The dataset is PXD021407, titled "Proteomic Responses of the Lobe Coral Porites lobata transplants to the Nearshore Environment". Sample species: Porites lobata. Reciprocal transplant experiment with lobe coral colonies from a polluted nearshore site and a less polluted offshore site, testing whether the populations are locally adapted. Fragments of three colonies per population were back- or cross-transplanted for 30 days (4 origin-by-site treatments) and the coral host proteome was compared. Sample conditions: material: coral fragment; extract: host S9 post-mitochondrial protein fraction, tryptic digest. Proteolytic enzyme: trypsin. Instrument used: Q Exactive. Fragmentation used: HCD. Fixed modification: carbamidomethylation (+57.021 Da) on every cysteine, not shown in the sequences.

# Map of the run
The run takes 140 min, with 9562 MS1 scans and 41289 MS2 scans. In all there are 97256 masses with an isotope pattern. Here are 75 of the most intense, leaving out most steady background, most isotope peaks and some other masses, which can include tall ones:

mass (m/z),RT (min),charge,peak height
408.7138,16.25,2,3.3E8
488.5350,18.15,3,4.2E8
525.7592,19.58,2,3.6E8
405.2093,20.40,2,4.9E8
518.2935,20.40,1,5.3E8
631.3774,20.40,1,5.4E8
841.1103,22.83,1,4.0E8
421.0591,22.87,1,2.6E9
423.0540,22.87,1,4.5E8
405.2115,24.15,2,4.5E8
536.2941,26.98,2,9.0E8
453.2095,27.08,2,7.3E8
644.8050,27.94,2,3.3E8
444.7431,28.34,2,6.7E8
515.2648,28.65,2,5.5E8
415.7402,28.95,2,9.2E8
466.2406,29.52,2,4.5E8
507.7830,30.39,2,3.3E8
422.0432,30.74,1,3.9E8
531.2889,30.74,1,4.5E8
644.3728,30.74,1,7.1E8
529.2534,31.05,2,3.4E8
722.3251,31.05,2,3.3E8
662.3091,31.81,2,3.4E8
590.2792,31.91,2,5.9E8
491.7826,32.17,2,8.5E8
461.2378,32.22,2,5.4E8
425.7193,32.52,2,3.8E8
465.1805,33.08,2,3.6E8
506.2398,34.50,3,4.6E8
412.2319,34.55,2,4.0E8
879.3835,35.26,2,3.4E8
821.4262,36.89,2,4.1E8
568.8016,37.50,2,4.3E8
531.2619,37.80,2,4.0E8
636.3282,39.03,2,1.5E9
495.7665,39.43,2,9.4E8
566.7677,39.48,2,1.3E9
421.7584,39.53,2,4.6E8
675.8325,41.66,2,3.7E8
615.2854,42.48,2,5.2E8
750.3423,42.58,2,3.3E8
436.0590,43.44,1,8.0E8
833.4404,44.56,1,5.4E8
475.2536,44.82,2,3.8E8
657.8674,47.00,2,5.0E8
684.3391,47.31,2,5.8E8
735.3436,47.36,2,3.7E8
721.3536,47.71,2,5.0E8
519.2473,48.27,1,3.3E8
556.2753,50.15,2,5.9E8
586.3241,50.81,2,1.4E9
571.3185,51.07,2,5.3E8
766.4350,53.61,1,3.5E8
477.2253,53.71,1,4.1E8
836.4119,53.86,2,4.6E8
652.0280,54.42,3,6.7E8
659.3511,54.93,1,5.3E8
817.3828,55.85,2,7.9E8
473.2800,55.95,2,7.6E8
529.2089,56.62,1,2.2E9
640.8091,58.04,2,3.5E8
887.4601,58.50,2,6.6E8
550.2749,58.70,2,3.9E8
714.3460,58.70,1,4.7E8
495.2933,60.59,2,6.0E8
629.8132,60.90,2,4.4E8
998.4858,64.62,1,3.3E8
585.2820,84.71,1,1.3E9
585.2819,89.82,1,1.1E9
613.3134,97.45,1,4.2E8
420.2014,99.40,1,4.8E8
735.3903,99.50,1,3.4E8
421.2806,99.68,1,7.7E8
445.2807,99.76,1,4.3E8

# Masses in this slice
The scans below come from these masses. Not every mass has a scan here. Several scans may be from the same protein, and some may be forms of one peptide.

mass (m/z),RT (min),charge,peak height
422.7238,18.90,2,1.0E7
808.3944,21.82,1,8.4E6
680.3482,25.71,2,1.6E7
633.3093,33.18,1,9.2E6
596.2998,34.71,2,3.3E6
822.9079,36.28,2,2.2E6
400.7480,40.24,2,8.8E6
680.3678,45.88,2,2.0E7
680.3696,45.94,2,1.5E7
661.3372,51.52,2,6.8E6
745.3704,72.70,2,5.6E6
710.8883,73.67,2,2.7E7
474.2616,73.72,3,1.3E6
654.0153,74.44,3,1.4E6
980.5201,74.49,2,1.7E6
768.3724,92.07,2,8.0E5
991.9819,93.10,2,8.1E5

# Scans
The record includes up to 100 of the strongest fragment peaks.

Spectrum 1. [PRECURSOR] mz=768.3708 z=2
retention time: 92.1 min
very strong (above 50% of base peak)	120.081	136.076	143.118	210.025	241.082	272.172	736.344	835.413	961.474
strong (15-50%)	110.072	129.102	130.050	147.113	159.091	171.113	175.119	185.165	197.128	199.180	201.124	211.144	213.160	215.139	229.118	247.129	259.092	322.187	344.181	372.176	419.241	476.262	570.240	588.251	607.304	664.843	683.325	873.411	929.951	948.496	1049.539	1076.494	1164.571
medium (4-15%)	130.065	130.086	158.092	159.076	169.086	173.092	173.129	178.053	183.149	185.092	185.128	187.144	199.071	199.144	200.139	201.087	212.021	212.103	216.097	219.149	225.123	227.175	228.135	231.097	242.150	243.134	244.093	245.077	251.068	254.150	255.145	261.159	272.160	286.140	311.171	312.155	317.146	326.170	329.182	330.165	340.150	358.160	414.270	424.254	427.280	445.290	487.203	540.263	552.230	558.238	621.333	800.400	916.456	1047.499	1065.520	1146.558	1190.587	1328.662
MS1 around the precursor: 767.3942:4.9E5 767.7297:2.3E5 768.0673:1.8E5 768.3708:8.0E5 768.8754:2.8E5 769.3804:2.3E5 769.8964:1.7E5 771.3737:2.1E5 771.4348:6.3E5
Candidates:
* (ac)-SEIDTLVEMGFPR (prob. 90%)
From: UBX domain-containing protein 1 (PLOB_00041377, A0ABN8PGM2)
Fragment ions: 175.119 y1; 272.172 y2; 419.241 y3; 476.262 y4; 607.304 y5; 736.344 y6; 835.413 y7; 948.496 y8; 1049.539 y9; 1164.571 y10; 130.050 b1; 259.092 b2; 372.176 b3; 487.203 b4; 588.251 b5; 800.400 b7; 158.092 y1-NH3; 255.145 y2-NH3; 1146.558 y10-H2O; 241.082 b2-H2O; 570.240 b5-H2O; 683.325 b6-H2O; 231.097 a2; 344.181 a3; 185.165 LV-CO internal; 187.144 TL-CO internal; 197.128 TL-H2O internal; 201.124 ID-CO internal; 213.160 LV internal; 215.139 TL internal; 225.123 EI-H2O internal; 229.118 ID internal; 243.134 EI internal; 312.155 IDT-H2O internal; 330.165 IDT internal; 340.150 EID-H2O internal; 358.160 EID internal; 120.081 imm(F)
Looks chimeric with: GITGLITETSHLDPNEGIEFR, 3+, precursor 767.06. Ions: 171.113 b2; 272.160 b3; 322.187 y2; 329.182 b4; 621.333 y5; 961.474 y8; 1076.494 y9

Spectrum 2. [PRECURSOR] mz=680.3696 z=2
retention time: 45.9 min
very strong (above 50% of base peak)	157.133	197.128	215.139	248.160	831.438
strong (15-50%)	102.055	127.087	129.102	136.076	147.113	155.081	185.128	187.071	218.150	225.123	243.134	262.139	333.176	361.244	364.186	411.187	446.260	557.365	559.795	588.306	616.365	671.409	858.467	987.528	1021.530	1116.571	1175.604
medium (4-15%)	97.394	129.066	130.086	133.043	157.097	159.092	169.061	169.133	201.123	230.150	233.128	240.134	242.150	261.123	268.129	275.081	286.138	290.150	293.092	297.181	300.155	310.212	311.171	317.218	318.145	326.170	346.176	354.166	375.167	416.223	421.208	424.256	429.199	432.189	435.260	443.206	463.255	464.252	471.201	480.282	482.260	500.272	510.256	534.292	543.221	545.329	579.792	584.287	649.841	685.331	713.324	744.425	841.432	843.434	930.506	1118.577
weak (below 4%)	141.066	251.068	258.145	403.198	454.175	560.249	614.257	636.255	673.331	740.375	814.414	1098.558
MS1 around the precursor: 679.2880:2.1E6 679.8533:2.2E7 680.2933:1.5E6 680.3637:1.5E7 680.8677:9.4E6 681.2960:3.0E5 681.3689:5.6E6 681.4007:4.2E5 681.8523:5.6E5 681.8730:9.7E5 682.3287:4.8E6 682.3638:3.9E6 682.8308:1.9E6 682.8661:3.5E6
Candidates:
* AIGPYNQAVIADK (prob. 99%)
From: Uncharacterized protein (PLOB_00005044, A0ABN8QFP8)
Fragment ions: 147.113 y1; 262.139 y2; 333.176 y3; 446.260 y4; 545.329 y5; 616.365 y6; 744.425 y7; 858.467 y8; 1021.530 y9; 1118.577 y10; 559.795 y10 2+; 1175.604 y11; 588.306 y11 2+; 185.128 b2; 242.150 b3; 129.102 y1-H2O; 130.086 y1-NH3; 579.792 y11-NH3 2+; 157.133 a2; 300.155 IAD internal; 318.145 GPY internal; 375.167 PYN internal; 432.189 GPYN internal; 673.331 PYNQAV internal; 136.076 imm(Y)
Looks chimeric with: ELEGVCNPVITK, 2+, precursor 679.85. Ions: 243.134 b2; 248.160 y2; 361.244 y3; 429.199 b4; 557.365 y5; 671.409 y6; 831.438 y7; 930.506 y8; 987.528 y9; 1116.571 y10

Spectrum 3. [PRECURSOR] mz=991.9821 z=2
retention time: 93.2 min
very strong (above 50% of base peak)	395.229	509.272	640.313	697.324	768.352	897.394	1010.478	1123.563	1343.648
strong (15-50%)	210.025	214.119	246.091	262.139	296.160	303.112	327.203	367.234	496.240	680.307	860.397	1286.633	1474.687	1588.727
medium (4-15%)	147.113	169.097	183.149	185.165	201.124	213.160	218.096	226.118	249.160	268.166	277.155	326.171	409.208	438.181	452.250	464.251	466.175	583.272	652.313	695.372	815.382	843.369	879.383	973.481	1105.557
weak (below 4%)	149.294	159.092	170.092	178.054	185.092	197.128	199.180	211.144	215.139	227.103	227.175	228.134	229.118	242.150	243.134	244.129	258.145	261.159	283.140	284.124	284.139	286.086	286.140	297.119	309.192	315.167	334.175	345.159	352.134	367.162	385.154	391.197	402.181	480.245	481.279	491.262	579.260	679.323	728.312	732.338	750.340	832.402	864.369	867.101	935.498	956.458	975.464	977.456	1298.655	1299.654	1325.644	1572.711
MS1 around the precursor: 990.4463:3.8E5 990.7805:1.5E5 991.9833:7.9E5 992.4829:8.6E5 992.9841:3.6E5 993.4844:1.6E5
Candidates:
* (pyro)-QALVNMGYILEAGGSSFDK (prob. 99%)
From: Uncharacterized protein (PLOB_00005044, A0ABN8QFP8)
Fragment ions: 147.113 y1; 262.139 y2; 409.208 y3; 496.240 y4; 583.272 y5; 768.352 y8; 897.394 y9; 1010.478 y10; 1123.563 y11; 1474.687 y14; 1588.727 y15; 296.160 b3; 395.229 b4; 509.272 b5; 640.313 b6; 860.397 b8; 973.481 b9; 1286.633 b12; 244.129 y2-H2O; 391.197 y3-H2O; 750.340 y8-H2O; 879.383 y9-H2O; 1105.557 y11-H2O; 491.262 b5-H2O; 679.323 b7-H2O; 680.307 b7-NH3; 843.369 b8-NH3; 956.458 b9-NH3; 1325.644 b13-H2O; 268.166 a3; 367.234 a4; 481.279 a5; 832.402 a8; 185.165 LV-CO internal; 199.180 IL-CO internal; 213.160 LV internal; 214.119 VN internal; 215.139 LE-CO internal; 218.096 NM-CO internal; 227.175 IL internal; 243.134 LE internal; 246.091 NM internal; 249.160 YI-CO internal; 277.155 YI internal; 303.112 NMG internal; 327.203 LVN internal; 334.175 GYI internal; 345.159 VNM internal; 352.134 MGY internal; 402.181 VNMG internal; 466.175 NMGY internal

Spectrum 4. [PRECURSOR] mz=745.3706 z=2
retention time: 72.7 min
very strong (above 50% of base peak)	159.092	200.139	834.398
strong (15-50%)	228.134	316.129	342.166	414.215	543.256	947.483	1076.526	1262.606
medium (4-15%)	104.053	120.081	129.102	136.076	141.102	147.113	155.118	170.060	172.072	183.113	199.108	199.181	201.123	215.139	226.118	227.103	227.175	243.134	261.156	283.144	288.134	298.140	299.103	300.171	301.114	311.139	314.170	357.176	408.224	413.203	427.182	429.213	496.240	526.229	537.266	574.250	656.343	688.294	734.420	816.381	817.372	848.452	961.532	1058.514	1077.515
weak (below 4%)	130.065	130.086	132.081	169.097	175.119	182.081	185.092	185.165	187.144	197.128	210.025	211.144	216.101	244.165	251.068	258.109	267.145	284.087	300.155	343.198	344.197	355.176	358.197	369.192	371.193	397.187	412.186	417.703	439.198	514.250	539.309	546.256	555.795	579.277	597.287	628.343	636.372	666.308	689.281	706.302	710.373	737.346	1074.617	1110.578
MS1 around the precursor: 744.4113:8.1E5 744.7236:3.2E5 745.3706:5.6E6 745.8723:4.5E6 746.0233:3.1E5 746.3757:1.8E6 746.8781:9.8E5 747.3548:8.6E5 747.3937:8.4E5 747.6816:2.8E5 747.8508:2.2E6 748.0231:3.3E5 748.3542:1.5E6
Candidates:
* NLWEIPAEEFNK (prob. 99%)
From: NADPH-dependent pterin aldehyde reductase-like (PLOB_00004371, A0ABN8QC22)
Fragment ions: 147.113 y1; 261.156 y2; 408.224 y3; 537.266 y4; 666.308 y5; 737.346 y6; 834.398 y7; 417.703 y7 2+; 947.483 y8; 1076.526 y9; 1262.606 y10; 228.134 b2; 414.215 b3; 543.256 b4; 656.343 b5; 129.102 y1-H2O; 130.086 y1-NH3; 816.381 y7-H2O; 817.372 y7-NH3; 1058.514 y9-H2O; 397.187 b3-NH3; 526.229 b4-NH3; 200.139 a2; 628.343 a5; 141.102 PA-CO internal; 169.097 PA internal; 211.144 IP internal; 215.139 EI-CO internal; 243.134 EI internal; 288.134 WE-CO internal; 298.140 PAE internal; 300.171 LW internal; 316.129 WE internal; 427.182 PAEE internal; 429.213 LWE internal; 574.250 PAEEF internal; 688.294 PAEEFN internal; 120.081 imm(F); 159.092 imm(W)

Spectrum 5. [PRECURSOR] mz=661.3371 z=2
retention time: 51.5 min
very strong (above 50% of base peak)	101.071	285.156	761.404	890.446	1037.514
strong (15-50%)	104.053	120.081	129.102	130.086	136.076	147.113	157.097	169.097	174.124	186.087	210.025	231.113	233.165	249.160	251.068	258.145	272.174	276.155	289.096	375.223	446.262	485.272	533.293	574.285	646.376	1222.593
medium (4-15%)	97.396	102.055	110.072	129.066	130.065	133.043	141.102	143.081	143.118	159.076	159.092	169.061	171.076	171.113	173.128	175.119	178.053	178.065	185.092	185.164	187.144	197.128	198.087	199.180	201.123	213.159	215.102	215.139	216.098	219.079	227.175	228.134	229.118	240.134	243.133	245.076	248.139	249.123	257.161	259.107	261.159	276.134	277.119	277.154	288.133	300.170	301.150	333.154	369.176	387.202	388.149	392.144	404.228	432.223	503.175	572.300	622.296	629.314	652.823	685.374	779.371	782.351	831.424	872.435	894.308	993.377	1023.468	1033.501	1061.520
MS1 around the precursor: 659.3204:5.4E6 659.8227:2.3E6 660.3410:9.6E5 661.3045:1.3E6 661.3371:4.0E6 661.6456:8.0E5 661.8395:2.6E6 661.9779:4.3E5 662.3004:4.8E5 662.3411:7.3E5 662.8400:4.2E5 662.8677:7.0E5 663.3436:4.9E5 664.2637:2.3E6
Candidates:
* VGQFEDLSAVEK (prob. 99%)
From: CAP-Gly domain-containing protein (PLOB_00039091, A0ABN8PBV9)
Fragment ions: 147.113 y1; 276.155 y2; 375.223 y3; 446.262 y4; 533.293 y5; 646.376 y6; 761.404 y7; 890.446 y8; 1037.514 y9; 1222.593 y11; 157.097 b2; 285.156 b3; 432.223 b4; 130.086 y1-NH3; 258.145 y2-H2O; 872.435 y8-H2O; 574.285 y10-H2O 2+; 129.102 a2; 257.161 a3; 404.228 a4; 652.823 prec-NH3 2+; 143.118 AV-CO internal; 159.076 SA internal; 171.113 AV internal; 173.128 LS-CO internal; 186.087 GQ internal; 201.123 LS internal; 229.118 DL internal; 245.076 ED internal; 248.139 QF-CO internal; 249.123 FE-CO internal; 259.107 FE-H2O internal; 276.134 QF internal; 277.119 FE internal; 333.154 GQF internal; 392.144 FED internal; 101.071 imm(Q); 102.055 imm(E); 120.081 imm(F)

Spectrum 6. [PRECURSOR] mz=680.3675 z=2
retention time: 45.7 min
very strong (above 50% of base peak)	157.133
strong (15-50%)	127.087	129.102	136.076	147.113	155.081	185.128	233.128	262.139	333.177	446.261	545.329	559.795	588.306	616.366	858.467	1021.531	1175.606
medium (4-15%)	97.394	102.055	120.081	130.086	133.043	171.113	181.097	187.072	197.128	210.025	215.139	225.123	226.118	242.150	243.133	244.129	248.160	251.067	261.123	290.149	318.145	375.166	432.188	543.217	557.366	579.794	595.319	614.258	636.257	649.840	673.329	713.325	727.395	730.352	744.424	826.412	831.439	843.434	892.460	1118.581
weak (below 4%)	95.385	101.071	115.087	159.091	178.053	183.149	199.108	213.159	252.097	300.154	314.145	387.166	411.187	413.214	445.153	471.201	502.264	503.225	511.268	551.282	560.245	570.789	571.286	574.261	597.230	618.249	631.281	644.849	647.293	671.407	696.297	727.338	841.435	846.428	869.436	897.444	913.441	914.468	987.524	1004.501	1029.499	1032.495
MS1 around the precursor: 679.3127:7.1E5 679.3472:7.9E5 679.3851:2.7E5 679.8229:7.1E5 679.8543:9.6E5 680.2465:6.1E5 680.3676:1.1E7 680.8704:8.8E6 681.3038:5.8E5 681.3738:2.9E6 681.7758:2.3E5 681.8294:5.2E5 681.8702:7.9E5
The same precursor as scan 2 and at about the same time. Shared peaks include that scan's y6, y7, y8, y9, y10, y10 2+, y11 and y11 2+.
Candidates:
* AIGPYNQAVIADK (prob. 99%)
From: Uncharacterized protein (PLOB_00005044, A0ABN8QFP8)
Fragment ions: 147.113 y1; 262.139 y2; 333.177 y3; 446.261 y4; 545.329 y5; 616.366 y6; 744.424 y7; 858.467 y8; 1021.531 y9; 511.268 y9 2+; 1118.581 y10; 559.795 y10 2+; 1175.606 y11; 588.306 y11 2+; 644.849 y12 2+; 185.128 b2; 242.150 b3; 502.264 b5; 914.468 b9; 129.102 y1-H2O; 130.086 y1-NH3; 244.129 y2-H2O; 727.395 y7-NH3; 841.435 y8-NH3; 1004.501 y9-NH3; 551.282 y10-NH3 2+; 579.794 y11-NH3 2+; 727.338 b7-NH3; 897.444 b9-NH3; 157.133 a2; 127.087 GP-CO internal; 155.081 GP internal; 171.113 IG internal; 187.072 AD internal; 213.159 VI internal; 233.128 PY-CO internal; 261.123 PY internal; 300.154 IAD internal; 314.145 NQA internal; 318.145 GPY internal; 375.166 PYN internal; 413.214 NQAV internal; 432.188 GPYN internal; 503.225 PYNQ internal; 574.261 PYNQA internal; 673.329 PYNQAV internal; 101.071 imm(Q); 136.076 imm(Y)
Looks chimeric with: ELEGVCNPVITK, 2+, precursor 679.85. Ions: 243.133 b2; 248.160 y2; 557.366 y5; 671.407 y6; 831.439 y7; 987.524 y9

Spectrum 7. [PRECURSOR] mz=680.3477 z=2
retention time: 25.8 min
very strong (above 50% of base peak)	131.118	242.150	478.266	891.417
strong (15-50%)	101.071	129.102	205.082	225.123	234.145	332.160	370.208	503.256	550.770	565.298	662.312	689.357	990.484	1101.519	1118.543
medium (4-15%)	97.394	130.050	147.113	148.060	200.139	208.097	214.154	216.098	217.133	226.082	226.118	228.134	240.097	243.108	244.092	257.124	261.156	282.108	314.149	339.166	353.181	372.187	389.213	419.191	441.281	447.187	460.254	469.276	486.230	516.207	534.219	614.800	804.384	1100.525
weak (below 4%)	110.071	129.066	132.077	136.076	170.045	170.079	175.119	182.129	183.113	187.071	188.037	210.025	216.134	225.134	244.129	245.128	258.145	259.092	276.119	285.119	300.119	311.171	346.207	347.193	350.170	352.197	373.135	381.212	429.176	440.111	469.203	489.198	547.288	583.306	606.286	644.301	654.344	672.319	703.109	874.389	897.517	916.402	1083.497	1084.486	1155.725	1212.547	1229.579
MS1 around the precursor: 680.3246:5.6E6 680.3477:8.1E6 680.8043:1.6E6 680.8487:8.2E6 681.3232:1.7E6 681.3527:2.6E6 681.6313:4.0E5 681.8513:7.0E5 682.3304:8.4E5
Candidates:
* LQQVSDSVNQNK (prob. 99%)
From: V-type proton ATPase subunit G (PLOB_00010730, A0ABN8QWB7)
Fragment ions: 147.113 y1; 261.156 y2; 389.213 y3; 503.256 y4; 689.357 y6; 804.384 y7; 891.417 y8; 990.484 y9; 1118.543 y10; 242.150 b2; 370.208 b3; 469.276 b4; 129.102 y1-H2O; 244.129 y2-NH3; 372.187 y3-NH3; 486.230 y4-NH3; 874.389 y8-NH3; 1100.525 y10-H2O; 1101.519 y10-NH3; 550.770 y10-H2O 2+; 1229.579 y11-NH3; 614.800 y11-H2O 2+; 225.123 b2-NH3; 352.197 b3-H2O; 353.181 b3-NH3; 214.154 a2; 441.281 a4; 200.139 QV-CO internal; 228.134 QV internal; 243.108 NQ internal; 257.124 QQ internal; 101.071 imm(Q)

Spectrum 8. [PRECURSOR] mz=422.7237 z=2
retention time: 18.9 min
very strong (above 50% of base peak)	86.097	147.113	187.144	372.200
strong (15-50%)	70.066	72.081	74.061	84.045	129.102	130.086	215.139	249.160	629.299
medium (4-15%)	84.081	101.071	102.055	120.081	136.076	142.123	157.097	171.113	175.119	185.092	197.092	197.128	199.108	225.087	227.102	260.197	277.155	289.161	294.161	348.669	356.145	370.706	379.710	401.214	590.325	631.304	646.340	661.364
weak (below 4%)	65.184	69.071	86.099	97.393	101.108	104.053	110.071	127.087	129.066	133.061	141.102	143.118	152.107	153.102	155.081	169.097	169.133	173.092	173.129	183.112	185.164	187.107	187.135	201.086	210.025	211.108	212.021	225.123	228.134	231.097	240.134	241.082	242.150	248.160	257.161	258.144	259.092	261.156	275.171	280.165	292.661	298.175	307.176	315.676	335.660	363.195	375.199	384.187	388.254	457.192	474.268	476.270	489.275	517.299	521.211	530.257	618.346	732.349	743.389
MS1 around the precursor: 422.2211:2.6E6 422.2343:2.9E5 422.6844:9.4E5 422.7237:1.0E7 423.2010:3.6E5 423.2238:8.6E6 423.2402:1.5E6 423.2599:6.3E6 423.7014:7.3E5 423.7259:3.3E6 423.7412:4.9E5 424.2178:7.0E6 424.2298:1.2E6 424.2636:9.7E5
Candidates:
* TPEEIQK (prob. 98%)
From: CAP-Gly domain-containing protein (PLOB_00039091, A0ABN8PBV9)
Fragment ions: 147.113 y1; 275.171 y2; 388.254 y3; 517.299 y4; 646.340 y5; 743.389 y6; 372.200 y6 2+; 199.108 b2; 457.192 b4; 129.102 y1-H2O; 130.086 y1-NH3; 257.161 y2-H2O; 258.144 y2-NH3; 363.195 y6-H2O 2+; 74.061 a1; 171.113 a2; 227.102 PE internal; 231.097 EE-CO internal; 241.082 EE-H2O internal; 242.150 IQ internal; 259.092 EE internal; 356.145 PEE internal; 70.066 imm(P); 84.045 imm(E-H2O); 84.081 imm(K-NH3); 86.097 imm(L/I); 101.071 imm(Q); 101.108 imm(K); 102.055 imm(E)

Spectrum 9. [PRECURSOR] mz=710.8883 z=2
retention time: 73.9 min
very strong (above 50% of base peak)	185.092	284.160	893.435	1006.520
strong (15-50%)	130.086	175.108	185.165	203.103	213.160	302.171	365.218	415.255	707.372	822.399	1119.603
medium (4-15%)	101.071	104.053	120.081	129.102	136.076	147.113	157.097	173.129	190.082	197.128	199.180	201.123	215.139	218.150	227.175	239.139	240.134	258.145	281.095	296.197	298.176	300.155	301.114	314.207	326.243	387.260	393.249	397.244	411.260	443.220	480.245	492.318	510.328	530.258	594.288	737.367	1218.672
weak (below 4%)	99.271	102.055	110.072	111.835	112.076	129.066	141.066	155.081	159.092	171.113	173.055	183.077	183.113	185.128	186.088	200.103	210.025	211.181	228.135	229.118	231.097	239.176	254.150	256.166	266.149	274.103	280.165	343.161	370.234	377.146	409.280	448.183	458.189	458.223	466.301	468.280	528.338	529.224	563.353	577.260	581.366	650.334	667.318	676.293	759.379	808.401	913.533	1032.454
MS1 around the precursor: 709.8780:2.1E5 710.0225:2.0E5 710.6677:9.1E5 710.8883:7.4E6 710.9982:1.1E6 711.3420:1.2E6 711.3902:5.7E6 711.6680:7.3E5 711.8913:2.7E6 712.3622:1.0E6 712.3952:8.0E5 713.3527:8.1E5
Candidates:
* TTVLLADINDFAK (prob. 99%)
From: Uncharacterized protein (PLOB_00005044, A0ABN8QFP8)
Fragment ions: 147.113 y1; 218.150 y2; 365.218 y3; 480.245 y4; 594.288 y5; 707.372 y6; 822.399 y7; 893.435 y8; 1006.520 y9; 1119.603 y10; 1218.672 y11; 203.103 b2; 302.171 b3; 415.255 b4; 528.338 b5; 129.102 y1-H2O; 130.086 y1-NH3; 201.123 y2-NH3; 577.260 y5-NH3; 185.092 b2-H2O; 284.160 b3-H2O; 397.244 b4-H2O; 510.328 b5-H2O; 581.366 b6-H2O; 175.108 a2; 387.260 a4; 185.128 LA internal; 185.165 VL-CO internal; 199.180 LL-CO internal; 213.160 VL internal; 227.175 LL internal; 228.135 IN internal; 229.118 DI internal; 296.197 TVL-H2O internal; 300.155 LAD internal; 314.207 TVL internal; 326.243 VLL internal; 343.161 DIN internal; 377.146 NDF internal; 448.183 NDFA internal; 458.189 DIND internal; 120.081 imm(F)

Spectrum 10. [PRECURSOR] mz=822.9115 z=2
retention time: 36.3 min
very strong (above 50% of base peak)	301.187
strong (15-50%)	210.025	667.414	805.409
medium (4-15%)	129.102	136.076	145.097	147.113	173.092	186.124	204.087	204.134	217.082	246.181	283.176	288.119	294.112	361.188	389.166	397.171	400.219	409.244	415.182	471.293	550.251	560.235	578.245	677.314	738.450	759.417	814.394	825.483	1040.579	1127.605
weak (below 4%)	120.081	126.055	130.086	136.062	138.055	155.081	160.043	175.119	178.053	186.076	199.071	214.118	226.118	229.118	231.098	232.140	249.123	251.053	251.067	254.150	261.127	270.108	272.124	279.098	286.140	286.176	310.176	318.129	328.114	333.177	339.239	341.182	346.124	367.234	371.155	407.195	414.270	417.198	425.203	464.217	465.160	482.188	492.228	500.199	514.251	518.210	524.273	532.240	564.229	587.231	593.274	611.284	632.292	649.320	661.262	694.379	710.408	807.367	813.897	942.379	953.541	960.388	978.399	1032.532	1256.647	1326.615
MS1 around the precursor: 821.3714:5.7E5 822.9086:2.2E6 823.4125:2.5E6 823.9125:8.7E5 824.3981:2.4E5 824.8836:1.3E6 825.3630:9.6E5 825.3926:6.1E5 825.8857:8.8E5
Candidates:
* TADTESSQSAPVGIPGK (prob. 99%)
From: BSD domain-containing protein (PLOB_00020138, A0ABN8RGH4)
Fragment ions: 147.113 y1; 204.134 y2; 301.187 y3; 414.270 y4; 471.293 y5; 667.414 y7; 738.450 y8; 825.483 y9; 953.541 y10; 1040.579 y11; 1127.605 y12; 1256.647 y13; 173.092 b2; 288.119 b3; 389.166 b4; 518.210 b5; 978.399 b10; 129.102 y1-H2O; 130.086 y1-NH3; 186.124 y2-H2O; 283.176 y3-H2O; 155.081 b2-H2O; 270.108 b3-H2O; 371.155 b4-H2O; 500.199 b5-H2O; 587.231 b6-H2O; 960.388 b10-H2O; 1326.615 b14-H2O; 145.097 a2; 813.897 prec-H2O 2+; 814.394 prec-NH3 2+; 199.071 DT-H2O internal; 217.082 DT internal; 231.098 TE internal; 254.150 PVG internal; 318.129 TES internal; 328.114 DTE-H2O internal; 346.124 DTE internal; 367.234 PVGI internal

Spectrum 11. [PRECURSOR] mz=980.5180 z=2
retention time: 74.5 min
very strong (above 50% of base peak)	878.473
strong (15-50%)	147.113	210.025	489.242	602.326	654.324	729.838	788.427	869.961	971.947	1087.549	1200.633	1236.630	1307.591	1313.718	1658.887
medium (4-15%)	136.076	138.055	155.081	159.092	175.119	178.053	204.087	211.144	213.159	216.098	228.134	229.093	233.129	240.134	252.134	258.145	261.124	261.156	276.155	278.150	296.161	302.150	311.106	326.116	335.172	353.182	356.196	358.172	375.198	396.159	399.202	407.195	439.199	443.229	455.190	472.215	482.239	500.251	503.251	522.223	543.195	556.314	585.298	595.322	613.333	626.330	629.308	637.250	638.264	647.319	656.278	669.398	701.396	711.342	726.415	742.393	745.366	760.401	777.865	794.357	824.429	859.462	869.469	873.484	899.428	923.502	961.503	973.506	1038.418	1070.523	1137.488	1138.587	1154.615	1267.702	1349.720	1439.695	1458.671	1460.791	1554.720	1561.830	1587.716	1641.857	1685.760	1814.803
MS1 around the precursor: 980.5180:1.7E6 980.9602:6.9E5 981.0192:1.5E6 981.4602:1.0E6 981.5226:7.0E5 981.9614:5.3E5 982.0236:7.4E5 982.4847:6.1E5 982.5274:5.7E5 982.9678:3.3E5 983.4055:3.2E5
Candidates:
* FGPPTFLLNNASVINNNK (prob. 99%)
From: NADPH-dependent pterin aldehyde reductase-like (PLOB_00004371, A0ABN8QC22)
Fragment ions: 147.113 y1; 261.156 y2; 375.198 y3; 489.242 y4; 602.326 y5; 701.396 y6; 788.427 y7; 859.462 y8; 973.506 y9; 1087.549 y10; 1200.633 y11; 1313.718 y12; 1460.791 y13; 1561.830 y14; 1658.887 y15; 878.473 y16 2+; 302.150 b3; 399.202 b4; 500.251 b5; 647.319 b6; 760.401 b7; 873.484 b8; 358.172 y3-NH3; 472.215 y4-NH3; 585.298 y5-NH3; 1070.523 y10-NH3; 1641.857 y15-NH3; 869.469 y16-H2O 2+; 869.961 y16-NH3 2+; 482.239 b5-H2O; 629.308 b6-H2O; 742.393 b7-H2O; 155.081 GP internal; 213.159 VI internal; 228.134 LN internal; 229.093 NN internal; 240.134 ASV-H2O internal; 252.134 GPP internal; 258.145 ASV internal; 278.150 PPT-H2O internal; 296.161 PPT internal; 353.182 GPPT internal; 443.229 PPTF internal; 556.314 PPTFL internal; 669.398 PPTFLL internal

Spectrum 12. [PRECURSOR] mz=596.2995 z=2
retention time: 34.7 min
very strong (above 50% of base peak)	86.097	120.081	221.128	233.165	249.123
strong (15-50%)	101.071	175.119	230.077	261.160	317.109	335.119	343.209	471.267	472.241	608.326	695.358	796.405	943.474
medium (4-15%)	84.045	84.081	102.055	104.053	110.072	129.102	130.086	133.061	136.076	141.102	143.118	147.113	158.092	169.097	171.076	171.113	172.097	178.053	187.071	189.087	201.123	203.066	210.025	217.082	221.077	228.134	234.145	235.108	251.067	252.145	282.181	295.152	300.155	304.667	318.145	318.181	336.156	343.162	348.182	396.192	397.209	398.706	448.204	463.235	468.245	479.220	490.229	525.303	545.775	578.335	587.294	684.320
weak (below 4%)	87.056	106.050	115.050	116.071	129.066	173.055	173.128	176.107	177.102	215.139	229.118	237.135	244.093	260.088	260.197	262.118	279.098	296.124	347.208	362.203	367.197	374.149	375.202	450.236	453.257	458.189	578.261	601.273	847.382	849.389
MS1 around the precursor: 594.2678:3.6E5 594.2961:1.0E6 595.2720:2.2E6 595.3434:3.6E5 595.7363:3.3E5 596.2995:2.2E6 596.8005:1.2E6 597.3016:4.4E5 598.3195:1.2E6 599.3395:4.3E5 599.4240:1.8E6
Candidates:
* TFFTSHQPAR (prob. 99%)
From: Uncharacterized protein (PLOB_00005044, A0ABN8QFP8)
Fragment ions: 175.119 y1; 343.209 y3; 471.267 y4; 608.326 y5; 304.667 y5 2+; 695.358 y6; 348.182 y6 2+; 796.405 y7; 398.706 y7 2+; 943.474 y8; 472.241 y8 2+; 545.775 y9 2+; 249.123 b2; 396.192 b3; 849.389 b7; 158.092 y1-NH3; 453.257 y4-H2O; 463.235 y8-H2O 2+; 221.128 a2; 587.294 prec-H2O 2+; 141.102 PA-CO internal; 169.097 PA internal; 171.076 TS-H2O internal; 189.087 TS internal; 318.145 FTS-H2O internal; 336.156 FTS internal; 84.045 imm(Q-NH3); 101.071 imm(Q); 110.072 imm(H); 120.081 imm(F)

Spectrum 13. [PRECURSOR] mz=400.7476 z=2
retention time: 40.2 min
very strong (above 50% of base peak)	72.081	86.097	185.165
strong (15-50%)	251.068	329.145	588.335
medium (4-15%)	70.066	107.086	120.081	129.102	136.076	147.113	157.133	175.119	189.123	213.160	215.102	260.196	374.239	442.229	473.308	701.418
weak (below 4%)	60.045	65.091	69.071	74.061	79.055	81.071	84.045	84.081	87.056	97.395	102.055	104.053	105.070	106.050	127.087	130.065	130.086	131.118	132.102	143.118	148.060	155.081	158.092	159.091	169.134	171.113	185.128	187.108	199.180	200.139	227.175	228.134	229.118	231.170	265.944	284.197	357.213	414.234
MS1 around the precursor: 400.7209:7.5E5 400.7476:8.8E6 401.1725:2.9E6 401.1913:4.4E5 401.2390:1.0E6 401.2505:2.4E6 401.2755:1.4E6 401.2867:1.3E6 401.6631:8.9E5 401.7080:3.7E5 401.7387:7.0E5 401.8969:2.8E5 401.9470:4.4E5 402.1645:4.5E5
Candidates:
* VIDVNIK (prob. 95%)
From: NADPH-dependent pterin aldehyde reductase-like (PLOB_00004371, A0ABN8QC22)
Fragment ions: 147.113 y1; 260.196 y2; 374.239 y3; 473.308 y4; 588.335 y5; 701.418 y6; 213.160 b2; 129.102 y1-H2O; 130.086 y1-NH3; 357.213 y3-NH3; 185.165 a2; 187.108 DV-CO internal; 200.139 NI-CO internal; 215.102 DV internal; 228.134 NI internal; 229.118 ID internal; 329.145 DVN internal; 442.229 IDVN internal; 72.081 imm(V); 84.081 imm(K-NH3); 86.097 imm(L/I); 87.056 imm(N)

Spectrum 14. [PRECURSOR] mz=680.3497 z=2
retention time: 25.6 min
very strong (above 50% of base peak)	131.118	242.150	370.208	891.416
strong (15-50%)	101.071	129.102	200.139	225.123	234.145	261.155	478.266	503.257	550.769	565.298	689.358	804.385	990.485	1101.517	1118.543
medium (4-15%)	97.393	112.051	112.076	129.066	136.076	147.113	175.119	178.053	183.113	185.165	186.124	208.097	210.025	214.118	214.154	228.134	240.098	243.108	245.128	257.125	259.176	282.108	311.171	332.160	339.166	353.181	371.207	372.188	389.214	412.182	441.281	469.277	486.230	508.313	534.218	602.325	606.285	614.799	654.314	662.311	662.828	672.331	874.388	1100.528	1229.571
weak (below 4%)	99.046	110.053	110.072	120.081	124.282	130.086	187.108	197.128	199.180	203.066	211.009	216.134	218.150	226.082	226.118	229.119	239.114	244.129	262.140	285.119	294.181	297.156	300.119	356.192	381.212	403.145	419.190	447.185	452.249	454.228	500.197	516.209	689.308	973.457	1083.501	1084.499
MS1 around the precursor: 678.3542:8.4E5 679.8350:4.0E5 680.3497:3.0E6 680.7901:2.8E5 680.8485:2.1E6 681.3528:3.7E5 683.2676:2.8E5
The same precursor as scan 7 and at about the same time. Shared peaks include scan 7's y2, y3, y4, y6, y7, y8, y9 and y10.
Candidates:
* LQQVSDSVNQNK (prob. 99%)
From: V-type proton ATPase subunit G (PLOB_00010730, A0ABN8QWB7)
Fragment ions: 147.113 y1; 261.155 y2; 389.214 y3; 503.257 y4; 602.325 y5; 689.358 y6; 804.385 y7; 891.416 y8; 990.485 y9; 1118.543 y10; 242.150 b2; 370.208 b3; 469.277 b4; 129.102 y1-H2O; 130.086 y1-NH3; 244.129 y2-NH3; 372.188 y3-NH3; 486.230 y4-NH3; 672.331 y6-NH3; 874.388 y8-NH3; 973.457 y9-NH3; 1100.528 y10-H2O; 1101.517 y10-NH3; 550.769 y10-H2O 2+; 1229.571 y11-NH3; 614.799 y11-H2O 2+; 225.123 b2-NH3; 353.181 b3-NH3; 452.249 b4-NH3; 654.314 b6-NH3; 214.154 a2; 441.281 a4; 186.124 VN-CO internal; 187.108 VS internal; 200.139 QV-CO internal; 203.066 SD internal; 214.118 VN internal; 228.134 QV internal; 243.108 NQ internal; 257.125 QQ internal; 356.192 QQV internal; 101.071 imm(Q)

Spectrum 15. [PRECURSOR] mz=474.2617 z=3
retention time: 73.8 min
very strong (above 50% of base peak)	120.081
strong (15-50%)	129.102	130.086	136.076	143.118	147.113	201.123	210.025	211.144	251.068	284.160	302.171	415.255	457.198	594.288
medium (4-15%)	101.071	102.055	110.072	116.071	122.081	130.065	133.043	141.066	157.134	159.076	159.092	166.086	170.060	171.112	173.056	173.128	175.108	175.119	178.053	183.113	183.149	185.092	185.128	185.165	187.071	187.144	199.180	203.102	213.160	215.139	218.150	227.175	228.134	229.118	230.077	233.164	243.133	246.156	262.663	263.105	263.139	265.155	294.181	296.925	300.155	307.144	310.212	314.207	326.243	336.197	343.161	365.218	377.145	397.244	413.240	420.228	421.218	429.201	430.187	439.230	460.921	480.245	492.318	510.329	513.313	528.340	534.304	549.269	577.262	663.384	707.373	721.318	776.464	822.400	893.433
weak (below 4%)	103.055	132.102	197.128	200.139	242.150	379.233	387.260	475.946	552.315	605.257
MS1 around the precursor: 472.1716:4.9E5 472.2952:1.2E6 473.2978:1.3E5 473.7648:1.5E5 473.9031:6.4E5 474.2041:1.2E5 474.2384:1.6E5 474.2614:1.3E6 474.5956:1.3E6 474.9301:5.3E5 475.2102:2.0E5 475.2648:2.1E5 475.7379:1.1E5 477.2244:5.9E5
The same neutral mass as scan 9, at another charge and at about the same time. The peaks in common include scan 9's y1, y2, y3, y4, y5, y6, y7 and y8.
Candidates:
* TTVLLADINDFAK (prob. 99%)
From: Uncharacterized protein (PLOB_00005044, A0ABN8QFP8)
Fragment ions: 147.113 y1; 218.150 y2; 365.218 y3; 183.113 y3 2+; 480.245 y4; 594.288 y5; 707.373 y6; 822.400 y7; 893.433 y8; 203.102 b2; 302.171 b3; 415.255 b4; 528.340 b5; 129.102 y1-H2O; 130.086 y1-NH3; 200.139 y2-H2O; 201.123 y2-NH3; 577.262 y5-NH3; 185.092 b2-H2O; 284.160 b3-H2O; 397.244 b4-H2O; 510.329 b5-H2O; 175.108 a2; 387.260 a4; 157.134 LA-CO internal; 159.076 AD-CO internal; 185.128 LA internal; 185.165 VL-CO internal; 187.071 AD internal; 199.180 LL-CO internal; 213.160 VL internal; 227.175 LL internal; 228.134 IN internal; 229.118 DI internal; 230.077 ND internal; 263.105 DF internal; 300.155 LAD internal; 314.207 TVL internal; 326.243 VLL internal; 343.161 DIN internal; 377.145 NDF internal; 413.240 LLAD internal; 120.081 imm(F)

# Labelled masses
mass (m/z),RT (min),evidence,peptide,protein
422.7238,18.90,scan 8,TPEEIQK,CAP-Gly domain-containing protein (A0ABN8PBV9)
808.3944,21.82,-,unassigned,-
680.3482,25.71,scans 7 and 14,LQQVSDSVNQNK,V-type proton ATPase subunit G (A0ABN8QWB7)
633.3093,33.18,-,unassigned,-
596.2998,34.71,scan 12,TFFTSHQPAR,Uncharacterized protein (A0ABN8QFP8)
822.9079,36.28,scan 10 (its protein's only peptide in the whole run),TADTESSQSAPVGIPGK,BSD domain-containing protein (A0ABN8RGH4) (rests on one peptide)
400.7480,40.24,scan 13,VIDVNIK,NADPH-dependent pterin aldehyde reductase-like (A0ABN8QC22)
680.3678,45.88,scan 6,AIGPYNQAVIADK,Uncharacterized protein (A0ABN8QFP8)
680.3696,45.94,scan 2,AIGPYNQAVIADK,Uncharacterized protein (A0ABN8QFP8)
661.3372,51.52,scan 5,VGQFEDLSAVEK,CAP-Gly domain-containing protein (A0ABN8PBV9)
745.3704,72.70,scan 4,NLWEIPAEEFNK,NADPH-dependent pterin aldehyde reductase-like (A0ABN8QC22)
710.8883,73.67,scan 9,TTVLLADINDFAK,Uncharacterized protein (A0ABN8QFP8)
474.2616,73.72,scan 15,TTVLLADINDFAK,Uncharacterized protein (A0ABN8QFP8)
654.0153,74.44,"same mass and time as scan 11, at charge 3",FGPPTFLLNNASVINNNK,NADPH-dependent pterin aldehyde reductase-like (A0ABN8QC22)
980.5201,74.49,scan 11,FGPPTFLLNNASVINNNK,NADPH-dependent pterin aldehyde reductase-like (A0ABN8QC22)
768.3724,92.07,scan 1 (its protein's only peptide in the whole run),(ac)-SEIDTLVEMGFPR,UBX domain-containing protein 1 (A0ABN8PGM2) (rests on one peptide)
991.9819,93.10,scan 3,(pyro)-QALVNMGYILEAGGSSFDK,Uncharacterized protein (A0ABN8QFP8)

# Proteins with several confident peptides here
- Scans 2, 3, 6, 9, 12 and 15: 4 peptides of Uncharacterized protein (PLOB_00005044, A0ABN8QFP8). These scans cover residues 21-33, 61-79, 83-95 and 102-111 of its 139 residues.
- Scans 4, 11 and 13: 3 peptides of NADPH-dependent pterin aldehyde reductase-like (PLOB_00004371, A0ABN8QC22). These scans cover residues 81-117 of its 233 residues.
- Scans 5 and 8: 2 peptides of CAP-Gly domain-containing protein (PLOB_00039091, A0ABN8PBV9). These scans cover residues 96-107 and 138-144 of its 246 residues.